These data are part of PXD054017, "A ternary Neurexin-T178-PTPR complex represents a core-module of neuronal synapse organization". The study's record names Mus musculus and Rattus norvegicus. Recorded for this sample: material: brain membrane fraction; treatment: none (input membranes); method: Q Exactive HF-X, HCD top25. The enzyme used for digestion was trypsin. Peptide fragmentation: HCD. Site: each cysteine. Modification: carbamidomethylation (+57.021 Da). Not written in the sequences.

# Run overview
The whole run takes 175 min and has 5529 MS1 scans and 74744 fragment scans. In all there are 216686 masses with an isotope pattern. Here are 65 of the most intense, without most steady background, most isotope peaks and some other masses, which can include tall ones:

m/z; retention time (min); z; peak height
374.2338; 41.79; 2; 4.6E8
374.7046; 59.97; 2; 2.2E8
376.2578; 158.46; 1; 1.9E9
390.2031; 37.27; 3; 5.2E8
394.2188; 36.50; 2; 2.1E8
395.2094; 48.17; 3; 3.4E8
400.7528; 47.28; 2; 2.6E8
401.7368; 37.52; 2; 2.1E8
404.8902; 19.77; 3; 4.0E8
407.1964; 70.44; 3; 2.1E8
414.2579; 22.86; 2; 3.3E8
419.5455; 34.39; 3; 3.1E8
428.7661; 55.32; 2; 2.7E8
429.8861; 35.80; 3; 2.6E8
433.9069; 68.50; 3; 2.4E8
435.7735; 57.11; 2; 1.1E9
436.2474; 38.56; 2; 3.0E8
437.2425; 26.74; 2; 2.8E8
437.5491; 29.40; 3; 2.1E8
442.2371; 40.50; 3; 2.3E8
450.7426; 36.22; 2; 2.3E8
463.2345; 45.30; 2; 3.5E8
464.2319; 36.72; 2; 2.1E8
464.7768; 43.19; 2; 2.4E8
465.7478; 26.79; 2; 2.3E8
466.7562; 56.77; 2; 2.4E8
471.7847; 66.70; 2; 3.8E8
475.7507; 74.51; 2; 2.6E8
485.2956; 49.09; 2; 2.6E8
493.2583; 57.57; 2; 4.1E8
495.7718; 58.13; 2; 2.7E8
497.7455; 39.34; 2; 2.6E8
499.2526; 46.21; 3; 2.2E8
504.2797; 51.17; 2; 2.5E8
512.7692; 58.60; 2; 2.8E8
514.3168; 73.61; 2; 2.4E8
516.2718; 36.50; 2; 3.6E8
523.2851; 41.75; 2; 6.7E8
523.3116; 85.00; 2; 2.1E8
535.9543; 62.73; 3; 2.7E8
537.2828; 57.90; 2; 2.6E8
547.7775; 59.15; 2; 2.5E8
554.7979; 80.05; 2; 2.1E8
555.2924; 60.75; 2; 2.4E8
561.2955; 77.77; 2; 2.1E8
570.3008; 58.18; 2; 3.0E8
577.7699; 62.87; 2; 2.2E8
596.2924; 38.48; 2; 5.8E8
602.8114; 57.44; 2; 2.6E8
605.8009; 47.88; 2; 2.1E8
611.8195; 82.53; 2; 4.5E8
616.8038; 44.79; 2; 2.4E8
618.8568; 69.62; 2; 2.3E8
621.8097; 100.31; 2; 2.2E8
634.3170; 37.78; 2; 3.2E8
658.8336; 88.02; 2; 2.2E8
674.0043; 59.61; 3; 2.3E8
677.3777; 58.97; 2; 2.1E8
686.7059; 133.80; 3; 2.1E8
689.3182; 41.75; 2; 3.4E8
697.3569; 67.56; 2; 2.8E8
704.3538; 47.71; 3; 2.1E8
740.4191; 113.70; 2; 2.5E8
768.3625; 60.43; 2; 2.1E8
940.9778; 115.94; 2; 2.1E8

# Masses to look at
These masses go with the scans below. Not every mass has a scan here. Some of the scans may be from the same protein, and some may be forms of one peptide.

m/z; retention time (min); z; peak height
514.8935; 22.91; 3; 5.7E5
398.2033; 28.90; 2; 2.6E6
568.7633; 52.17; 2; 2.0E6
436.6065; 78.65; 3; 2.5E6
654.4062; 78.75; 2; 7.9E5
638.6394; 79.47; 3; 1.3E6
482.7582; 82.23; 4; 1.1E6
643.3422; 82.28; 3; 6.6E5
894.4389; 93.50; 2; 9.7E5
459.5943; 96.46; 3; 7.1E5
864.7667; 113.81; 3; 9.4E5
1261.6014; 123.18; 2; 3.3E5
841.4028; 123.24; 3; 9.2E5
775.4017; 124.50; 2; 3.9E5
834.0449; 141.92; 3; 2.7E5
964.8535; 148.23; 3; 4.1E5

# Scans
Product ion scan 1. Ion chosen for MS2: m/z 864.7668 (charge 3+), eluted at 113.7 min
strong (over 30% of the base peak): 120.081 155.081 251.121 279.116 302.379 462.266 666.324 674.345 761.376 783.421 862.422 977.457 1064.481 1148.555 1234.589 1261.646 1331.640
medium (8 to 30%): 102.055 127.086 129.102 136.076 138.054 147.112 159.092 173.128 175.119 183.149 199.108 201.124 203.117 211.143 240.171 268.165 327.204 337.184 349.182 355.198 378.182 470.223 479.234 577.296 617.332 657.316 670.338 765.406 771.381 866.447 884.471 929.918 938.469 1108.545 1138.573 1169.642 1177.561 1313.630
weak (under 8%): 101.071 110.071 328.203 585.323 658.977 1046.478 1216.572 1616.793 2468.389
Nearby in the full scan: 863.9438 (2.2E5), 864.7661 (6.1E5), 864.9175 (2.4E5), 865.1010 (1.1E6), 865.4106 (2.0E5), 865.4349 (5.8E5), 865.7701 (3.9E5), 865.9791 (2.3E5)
Leading candidate: FMVTPTKIDDIPGLSDTSPDLSSR - 99%
Source protein: Solute carrier family 12 member 6 (Slc12a6, Q924N4)
Peak assignments: y1 175.119, y3 349.182, y4 462.266, y5 577.296, y6 674.345, y7 761.376, y8 862.422, y9 977.457, y10 1064.481, y11 1177.561, y12 1234.589, y13 1331.640, y13++ 666.324, b2 279.116, b3 378.182, b4 479.234, b10 1148.555, b11 1261.646, y6-NH3 657.316, y10-H2O 1046.478, y12-H2O 1216.572, y13-H2O 1313.630, y15-H2O++ 771.381, a2 251.121, internal PG-CO 127.086, internal PG 155.081, internal VT-CO 173.128, internal IP-CO 183.149, internal TP 199.108, internal VT 201.124, internal IP 211.143, internal IPG 268.165, internal PTK 327.204, internal PGLS 355.198, internal PGLSD 470.223, internal PTKIDD 670.338, F immonium 120.081, internal PTK isotope 328.203

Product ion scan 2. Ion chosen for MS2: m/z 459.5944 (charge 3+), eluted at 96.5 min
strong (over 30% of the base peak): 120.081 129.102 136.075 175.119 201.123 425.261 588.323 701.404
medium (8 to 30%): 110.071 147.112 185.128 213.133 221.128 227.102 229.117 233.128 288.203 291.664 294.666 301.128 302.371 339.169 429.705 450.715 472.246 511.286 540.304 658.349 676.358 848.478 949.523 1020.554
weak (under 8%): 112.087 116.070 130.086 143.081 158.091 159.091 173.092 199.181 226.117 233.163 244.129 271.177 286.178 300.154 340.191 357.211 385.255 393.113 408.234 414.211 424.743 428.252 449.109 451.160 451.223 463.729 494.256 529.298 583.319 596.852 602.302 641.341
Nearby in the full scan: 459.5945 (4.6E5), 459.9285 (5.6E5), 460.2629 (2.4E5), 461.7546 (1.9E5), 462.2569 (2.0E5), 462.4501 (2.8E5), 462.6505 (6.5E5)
Leading candidate: KDLATFLYHLR - 99%
Source protein: Solute carrier family 12 member 6 (Slc12a6, Q924N4)
Peak assignments: y1 175.119, y2 288.203, y3 425.261, y3++ 213.133, y4 588.323, y4++ 294.666, y5 701.404, y6 848.478, y6++ 424.743, y7 949.523, y8 1020.554, b2 244.129, b3 357.211, b4 428.252, b5 529.298, b6 676.358, y1-NH3 158.091, y2-NH3 271.177, y3-NH3 408.234, b2-H2O 226.117, b2-NH3 227.102, b3-NH3 340.191, b5-H2O 511.286, b6-H2O 658.349, internal AT 173.092, internal LA 185.128, internal DL-CO 201.123, internal DL 229.117, internal LAT 286.178, internal DLA 300.154, internal YH 301.128, internal LYH 414.211, H immonium 110.071, R-NH3 immonium 112.087, F immonium 120.081, Y immonium 136.075

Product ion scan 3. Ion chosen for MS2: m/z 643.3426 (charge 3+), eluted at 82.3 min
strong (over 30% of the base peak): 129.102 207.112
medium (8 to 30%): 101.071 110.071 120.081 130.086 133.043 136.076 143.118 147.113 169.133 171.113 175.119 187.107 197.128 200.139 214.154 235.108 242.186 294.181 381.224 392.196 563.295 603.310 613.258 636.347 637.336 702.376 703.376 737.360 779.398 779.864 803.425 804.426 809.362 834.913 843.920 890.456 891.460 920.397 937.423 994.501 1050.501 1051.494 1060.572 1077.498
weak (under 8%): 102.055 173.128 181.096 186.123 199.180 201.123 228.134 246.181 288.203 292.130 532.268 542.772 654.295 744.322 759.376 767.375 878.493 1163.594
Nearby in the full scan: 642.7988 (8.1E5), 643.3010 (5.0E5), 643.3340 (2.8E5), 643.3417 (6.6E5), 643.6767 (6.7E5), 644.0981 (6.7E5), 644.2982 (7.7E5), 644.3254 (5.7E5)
Leading candidate: LKEGISHLIQSCGLGGMK - 90%
Source protein: Solute carrier family 12 member 6 (Slc12a6, Q924N4)
Peak assignments: y1 147.113, y4 392.196, y8 809.362, y9 937.423, y10 1050.501, y11 1163.594, y15++ 779.398, y16++ 843.920, b2 242.186, b17++ 891.460, y1-H2O 129.102, y1-NH3 130.086, y9-NH3 920.397, y16-H2O++ 834.913, b13-H2O++ 703.376, precursor-H2O+++ 637.336, internal GLG 228.134, Q immonium 101.071, E immonium 102.055, H immonium 110.071, C(cam) immonium 133.043, y10 isotope 1051.494
Likely co-fragmented peptide: SFCSTVADEIR, 2+, precursor 642.80. Ions: y1 175.119, b2 235.108, y2 288.203, y4 532.268, y5 603.310, y6 702.376, y7 803.425, y8 890.456

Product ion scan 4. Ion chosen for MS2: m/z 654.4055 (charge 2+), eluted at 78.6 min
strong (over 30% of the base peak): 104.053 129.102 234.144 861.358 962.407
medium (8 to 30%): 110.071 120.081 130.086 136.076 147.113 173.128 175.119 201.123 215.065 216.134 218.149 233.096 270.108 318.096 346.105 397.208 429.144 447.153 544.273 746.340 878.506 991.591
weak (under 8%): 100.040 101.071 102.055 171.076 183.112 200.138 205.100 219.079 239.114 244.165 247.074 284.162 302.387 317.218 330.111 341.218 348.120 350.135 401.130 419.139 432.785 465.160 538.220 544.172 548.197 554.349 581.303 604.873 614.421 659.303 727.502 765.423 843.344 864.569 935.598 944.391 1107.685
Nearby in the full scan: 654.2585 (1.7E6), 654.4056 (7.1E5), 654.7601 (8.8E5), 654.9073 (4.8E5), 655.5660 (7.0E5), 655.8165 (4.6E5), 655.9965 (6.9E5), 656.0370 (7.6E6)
Leading candidate: VTTAAHLALLVAK - 99%
Source protein: Solute carrier family 12 member 6 (Slc12a6, Q924N4)
Peak assignments: y1 147.113, y2 218.149, y3 317.218, y6 614.421, y7 727.502, y8 864.569, y8++ 432.785, y9 935.598, y11 1107.685, y11++ 554.349, y12++ 604.873, b2 201.123, b6 581.303, b8 765.423, b9 878.506, b10 991.591, y1-H2O 129.102, y1-NH3 130.086, y2-H2O 200.138, b2-H2O 183.112, b3-H2O 284.162, a2 173.128, H immonium 110.071

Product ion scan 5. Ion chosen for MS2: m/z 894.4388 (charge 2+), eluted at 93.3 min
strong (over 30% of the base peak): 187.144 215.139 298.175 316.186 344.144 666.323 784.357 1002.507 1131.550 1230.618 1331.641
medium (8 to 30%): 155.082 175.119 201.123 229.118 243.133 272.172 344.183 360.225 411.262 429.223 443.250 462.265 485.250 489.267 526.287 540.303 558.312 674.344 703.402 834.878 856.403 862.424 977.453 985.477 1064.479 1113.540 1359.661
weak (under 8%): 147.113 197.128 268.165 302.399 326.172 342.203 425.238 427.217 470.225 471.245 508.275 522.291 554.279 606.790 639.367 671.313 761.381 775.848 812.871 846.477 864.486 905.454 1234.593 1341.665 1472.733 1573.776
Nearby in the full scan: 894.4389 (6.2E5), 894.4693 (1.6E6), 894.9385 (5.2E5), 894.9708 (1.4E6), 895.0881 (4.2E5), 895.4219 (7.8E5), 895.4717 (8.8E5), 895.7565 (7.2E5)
Compared with scan 1, the neutral mass is about 804.42 Da lighter. Recurring here: that scan's y6, y7, y8, y9, y10, y12, y13 and y13++. Shifted by that mass: that scan's b10 to 344.144 (b3 here).
Leading candidate: IDDIPGLSDTSPDLSSR - 99%
Source protein: Solute carrier family 12 member 6 (Slc12a6, Q924N4)
Peak assignments: y1 175.119, y4 462.265, y6 674.344, y7 761.381, y8 862.424, y9 977.453, y10 1064.479, y12 1234.593, y13 1331.641, y13++ 666.323, b2 229.118, b3 344.144, b5 554.279, a2 201.123, a5 526.287, internal IPG 268.165, internal DIP 326.172, internal PGLSD 470.225

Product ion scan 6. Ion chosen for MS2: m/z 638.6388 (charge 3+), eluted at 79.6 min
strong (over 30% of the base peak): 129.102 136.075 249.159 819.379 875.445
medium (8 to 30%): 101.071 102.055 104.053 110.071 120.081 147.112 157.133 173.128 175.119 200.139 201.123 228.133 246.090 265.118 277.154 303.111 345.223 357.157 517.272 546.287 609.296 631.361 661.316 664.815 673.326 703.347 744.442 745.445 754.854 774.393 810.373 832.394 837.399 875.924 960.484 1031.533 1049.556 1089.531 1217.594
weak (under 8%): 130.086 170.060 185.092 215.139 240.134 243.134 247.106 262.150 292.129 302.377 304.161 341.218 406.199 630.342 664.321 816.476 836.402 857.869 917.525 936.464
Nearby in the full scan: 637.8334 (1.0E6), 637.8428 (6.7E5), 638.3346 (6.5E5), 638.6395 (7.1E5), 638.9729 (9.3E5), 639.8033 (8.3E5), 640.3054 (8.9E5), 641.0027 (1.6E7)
Leading candidate: YIEYQGAEKEWGDGIR - 99%
Source protein: Solute carrier family 12 member 6 (Slc12a6, Q924N4) (or a close relative)
Peak assignments: y1 175.119, y3 345.223, y5 517.272, y6 703.347, y7 832.394, y8 960.484, y9 1089.531, y11 1217.594, y11++ 609.296, y12++ 673.326, y13++ 754.854, y14++ 819.379, y15++ 875.924, b2 277.154, b3 406.199, y12-H2O++ 664.321, y12-NH3++ 664.815, y14-H2O++ 810.373, a2 249.159, internal IE-CO 215.139, internal IE 243.134, internal YQ 292.129, Q immonium 101.071, E immonium 102.055, Y immonium 136.075
Likely co-fragmented peptide: MNGVTLDLEER, 2+, precursor 638.81. Ions: b2 246.090, b3 303.111, y2 304.161, y4 546.287, y5 661.316, y6 774.393, y7 875.445, y9 1031.533

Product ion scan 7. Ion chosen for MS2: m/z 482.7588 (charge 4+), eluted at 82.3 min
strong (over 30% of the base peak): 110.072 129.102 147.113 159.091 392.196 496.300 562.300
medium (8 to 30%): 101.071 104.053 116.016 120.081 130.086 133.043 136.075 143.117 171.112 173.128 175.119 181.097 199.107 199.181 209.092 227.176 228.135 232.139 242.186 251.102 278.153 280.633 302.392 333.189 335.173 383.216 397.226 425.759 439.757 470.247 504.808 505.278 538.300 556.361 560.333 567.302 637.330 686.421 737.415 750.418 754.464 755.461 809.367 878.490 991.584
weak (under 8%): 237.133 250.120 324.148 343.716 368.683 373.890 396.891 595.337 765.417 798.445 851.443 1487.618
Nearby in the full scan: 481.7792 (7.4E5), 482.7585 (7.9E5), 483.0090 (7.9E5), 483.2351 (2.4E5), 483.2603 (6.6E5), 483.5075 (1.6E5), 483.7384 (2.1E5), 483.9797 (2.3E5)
Same neutral mass as scan 3, at another charge and at about the same time. Recurring here: scan 3's b2, y1, y4 and y8.
Leading candidate: LKEGISHLIQSCGLGGMK - 99%
Source protein: Solute carrier family 12 member 6 (Slc12a6, Q924N4)
Peak assignments: y1 147.113, y2 278.153, y3 335.173, y4 392.196, y5 505.278, y6 562.300, y8 809.367, b2 242.186, b7 765.417, b7++ 383.216, b8++ 439.757, b9 991.584, b9++ 496.300, b10++ 560.333, b10+++ 373.890, y1-H2O 129.102, y1-NH3 130.086, b11-NH3++ 595.337, internal GI-CO 143.117, internal GI 171.112, internal LI-CO 199.181, internal LI 227.176, internal GLG 228.135, Q immonium 101.071, M immonium 104.053, H immonium 110.072, C(cam) immonium 133.043

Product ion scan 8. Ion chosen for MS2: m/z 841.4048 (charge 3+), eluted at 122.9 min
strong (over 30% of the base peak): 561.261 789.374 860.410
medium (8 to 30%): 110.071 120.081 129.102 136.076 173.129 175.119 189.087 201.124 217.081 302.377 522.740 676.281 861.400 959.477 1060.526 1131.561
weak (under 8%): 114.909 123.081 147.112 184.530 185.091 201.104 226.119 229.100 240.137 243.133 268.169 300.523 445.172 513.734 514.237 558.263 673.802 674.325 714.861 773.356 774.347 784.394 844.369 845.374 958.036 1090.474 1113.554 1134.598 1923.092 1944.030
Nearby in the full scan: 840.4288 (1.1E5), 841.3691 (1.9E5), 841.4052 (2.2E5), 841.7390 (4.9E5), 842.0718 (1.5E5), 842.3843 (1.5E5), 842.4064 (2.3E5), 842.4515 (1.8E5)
Leading candidate: SEPMSELSGATTSLATVALDPSSDR - 99%
Source protein: Solute carrier family 12 member 6 (Slc12a6, Q924N4)
Peak assignments: y1 175.119, y5 561.261, y6 676.281, y7 789.374, y8 860.410, y9 959.477, y10 1060.526, y11 1131.561, b2 217.081, b4 445.172, b11 1090.474, y11-H2O 1113.554, internal LS-CO 173.129, internal PS 185.091, internal TS 189.087, internal PM-CO 201.104, internal LS 201.124, internal PM 229.100, internal EL 243.133, internal PMSEL 558.263, y8 isotope 861.400

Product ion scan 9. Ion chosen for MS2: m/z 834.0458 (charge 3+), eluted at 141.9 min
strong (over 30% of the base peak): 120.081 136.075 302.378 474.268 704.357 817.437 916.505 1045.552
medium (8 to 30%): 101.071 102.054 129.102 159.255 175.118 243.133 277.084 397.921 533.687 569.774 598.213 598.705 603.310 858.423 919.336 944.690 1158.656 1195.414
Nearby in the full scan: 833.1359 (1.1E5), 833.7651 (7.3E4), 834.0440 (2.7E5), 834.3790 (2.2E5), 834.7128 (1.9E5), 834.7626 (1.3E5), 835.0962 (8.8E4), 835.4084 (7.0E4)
Leading candidate: NPEGDENYM[Oxidation]EFLEVLTEGLER - 99%
Source protein: Solute carrier family 12 member 6 (Slc12a6, Q924N4)
Peak assignments: y1 175.118, y4 474.268, y5 603.310, y6 704.357, y7 817.437, y8 916.505, y9 1045.552, y10 1158.656, b8 919.336, b10 1195.414, internal LE 243.133, internal M[Oxidation]E 277.084, E immonium 102.054, F immonium 120.081, Y immonium 136.075

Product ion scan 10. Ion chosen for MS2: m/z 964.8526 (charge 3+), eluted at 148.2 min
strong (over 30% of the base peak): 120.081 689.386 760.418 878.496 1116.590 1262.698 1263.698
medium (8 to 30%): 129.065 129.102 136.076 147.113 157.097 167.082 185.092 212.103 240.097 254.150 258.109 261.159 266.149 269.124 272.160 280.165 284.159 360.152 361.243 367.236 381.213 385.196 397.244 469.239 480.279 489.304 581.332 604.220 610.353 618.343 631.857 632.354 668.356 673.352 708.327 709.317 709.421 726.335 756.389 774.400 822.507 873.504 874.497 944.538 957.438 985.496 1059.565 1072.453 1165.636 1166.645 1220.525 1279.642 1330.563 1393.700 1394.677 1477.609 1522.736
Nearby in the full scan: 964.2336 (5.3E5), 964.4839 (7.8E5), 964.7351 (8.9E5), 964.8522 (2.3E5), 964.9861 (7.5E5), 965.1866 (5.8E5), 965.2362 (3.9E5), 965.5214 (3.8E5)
Leading candidate: GLTIVGSVIVGNFLENYGDALAAEQTIK - 99%
Source protein: Solute carrier family 12 member 6 (Slc12a6, Q924N4)
Peak assignments: y1 147.113, y3 361.243, y4 489.304, y5 618.343, y6 689.386, y7 760.418, y8 873.504, y9 944.538, y10 1059.565, y11 1116.590, y12 1279.642, y13 1393.700, y14 1522.736, b3 272.160, y1-H2O 129.102, b3-H2O 254.150, b4-H2O 367.236, b7-H2O 610.353, b8-H2O 709.421, b9-H2O 822.507, internal VG 157.097, internal FL 261.159, F immonium 120.081, Y immonium 136.076, y8 isotope 874.497
Likely co-fragmented peptide: EQPGNTVSSGQEDFPSVLFETAASLPSLSPLSTVSFK, 4+, precursor 964.24. Ions: b2 258.109, y3 381.213, y4 480.279, y5 581.332, y6 668.356, b7 726.335, y8 878.496, b10 957.438, y11 1165.636, y12 1262.698

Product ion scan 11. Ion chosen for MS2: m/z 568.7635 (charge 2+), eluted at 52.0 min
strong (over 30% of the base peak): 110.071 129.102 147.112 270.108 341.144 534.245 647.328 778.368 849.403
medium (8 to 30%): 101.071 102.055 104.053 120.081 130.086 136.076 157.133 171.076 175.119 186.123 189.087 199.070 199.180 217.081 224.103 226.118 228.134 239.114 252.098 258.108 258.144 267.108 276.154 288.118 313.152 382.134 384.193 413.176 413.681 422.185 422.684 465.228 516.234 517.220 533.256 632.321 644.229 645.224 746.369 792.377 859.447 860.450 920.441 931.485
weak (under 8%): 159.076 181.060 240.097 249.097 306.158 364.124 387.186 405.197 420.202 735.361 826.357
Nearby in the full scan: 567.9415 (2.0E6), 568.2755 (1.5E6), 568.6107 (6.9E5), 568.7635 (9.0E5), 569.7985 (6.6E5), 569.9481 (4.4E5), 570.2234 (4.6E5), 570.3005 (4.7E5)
Leading candidate: ESAAMLNNMR - 99%
Source protein: Solute carrier family 12 member 6 (Slc12a6, Q924N4)
Peak assignments: y1 175.119, y2 306.158, y3 420.202, y4 534.245, y5 647.328, y6 778.368, y7 849.403, y8 920.441, b2 217.081, b3 288.118, y4-H2O 516.234, y4-NH3 517.220, b2-H2O 199.070, b3-H2O 270.108, b4-H2O 341.144, a1 102.055, a2 189.087, M immonium 104.053

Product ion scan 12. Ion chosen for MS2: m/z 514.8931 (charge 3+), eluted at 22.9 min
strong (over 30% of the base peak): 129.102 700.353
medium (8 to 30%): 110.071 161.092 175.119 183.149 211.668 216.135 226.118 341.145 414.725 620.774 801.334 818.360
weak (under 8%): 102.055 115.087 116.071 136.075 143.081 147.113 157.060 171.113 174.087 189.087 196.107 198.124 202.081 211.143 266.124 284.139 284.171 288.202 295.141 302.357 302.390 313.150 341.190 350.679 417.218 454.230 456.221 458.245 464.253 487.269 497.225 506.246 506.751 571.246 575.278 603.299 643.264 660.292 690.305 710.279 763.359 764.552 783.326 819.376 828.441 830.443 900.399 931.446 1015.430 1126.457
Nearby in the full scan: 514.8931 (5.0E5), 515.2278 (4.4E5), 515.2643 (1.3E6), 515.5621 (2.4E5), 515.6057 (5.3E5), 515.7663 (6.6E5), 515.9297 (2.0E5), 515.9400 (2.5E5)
Leading candidate: TSNPQDVTEDDGHK - 99%
Source protein: a variant or close relative of Solute carrier family 12 member 6 (Slc12a6, Q924N4)
Peak assignments: y1 147.113, y2 284.171, y3 341.190, y4 456.221, y5 571.246, y7 801.334, y8 900.399, y9 1015.430, y11++ 620.774, b2 189.087, b6 643.264, y1-H2O 129.102, y7-H2O 783.326, y10-NH3 1126.457, a2 161.092, internal PQD 341.145, E immonium 102.055, H immonium 110.071

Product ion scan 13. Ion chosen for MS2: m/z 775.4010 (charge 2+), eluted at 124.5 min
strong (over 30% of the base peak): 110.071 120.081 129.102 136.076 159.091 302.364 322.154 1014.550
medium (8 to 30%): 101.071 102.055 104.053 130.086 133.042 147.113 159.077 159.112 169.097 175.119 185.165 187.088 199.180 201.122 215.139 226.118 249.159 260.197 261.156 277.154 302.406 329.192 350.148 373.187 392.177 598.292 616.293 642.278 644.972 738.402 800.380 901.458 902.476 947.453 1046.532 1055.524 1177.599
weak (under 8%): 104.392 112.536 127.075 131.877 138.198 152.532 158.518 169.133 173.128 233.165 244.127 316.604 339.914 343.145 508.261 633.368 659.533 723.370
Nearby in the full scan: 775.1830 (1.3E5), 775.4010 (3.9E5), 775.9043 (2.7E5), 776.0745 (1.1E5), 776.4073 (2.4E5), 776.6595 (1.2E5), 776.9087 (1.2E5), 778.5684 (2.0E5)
Leading candidate: SVWYIYSDYIIK - 99%
Source protein: Isoform 2 of SH3 and multiple ankyrin repeat domains protein 1 (Shank1, Q9WV48-2, Rattus norvegicus)
Peak assignments: y1 147.113, y2 260.197, y6 738.402, y7 901.458, y8 1014.550, y9 1177.599, b3 373.187, y1-H2O 129.102, y1-NH3 130.086, y11-NH3++ 723.370, b2-H2O 169.097, a2 159.112, internal DYI 392.177, Y immonium 136.076, W immonium 159.091, y7 isotope 902.476

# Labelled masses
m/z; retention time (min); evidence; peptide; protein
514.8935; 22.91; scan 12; TSNPQDVTEDDGHK; a variant or close relative of Slc12a6
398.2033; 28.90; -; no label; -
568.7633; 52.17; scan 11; ESAAMLNNMR; Slc12a6
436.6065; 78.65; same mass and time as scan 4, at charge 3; VTTAAHLALLVAK; Slc12a6
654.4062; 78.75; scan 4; VTTAAHLALLVAK; Slc12a6
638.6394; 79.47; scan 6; YIEYQGAEKEWGDGIR; Slc12a6 (or a close relative)
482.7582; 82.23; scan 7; LKEGISHLIQSCGLGGMK; Slc12a6
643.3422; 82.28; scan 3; LKEGISHLIQSCGLGGMK; Slc12a6
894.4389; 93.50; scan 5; IDDIPGLSDTSPDLSSR; Slc12a6
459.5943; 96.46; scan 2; KDLATFLYHLR; Slc12a6
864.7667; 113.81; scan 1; FMVTPTKIDDIPGLSDTSPDLSSR; Slc12a6
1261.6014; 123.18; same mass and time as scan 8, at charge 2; SEPMSELSGATTSLATVALDPSSDR; Slc12a6
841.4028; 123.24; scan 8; SEPMSELSGATTSLATVALDPSSDR; Slc12a6
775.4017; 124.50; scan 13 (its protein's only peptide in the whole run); SVWYIYSDYIIK; Shank1 (rests on one peptide)
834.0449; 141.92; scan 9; NPEGDENYM[Oxidation]EFLEVLTEGLER; Slc12a6
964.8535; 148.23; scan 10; GLTIVGSVIVGNFLENYGDALAAEQTIK; Slc12a6

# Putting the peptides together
- Scans 1, 2, 3, 4, 5, 6, 7, 8, 9, 10, 11 and 12: 11 peptides of Solute carrier family 12 member 6 (Slc12a6, Q924N4) or of its close relatives.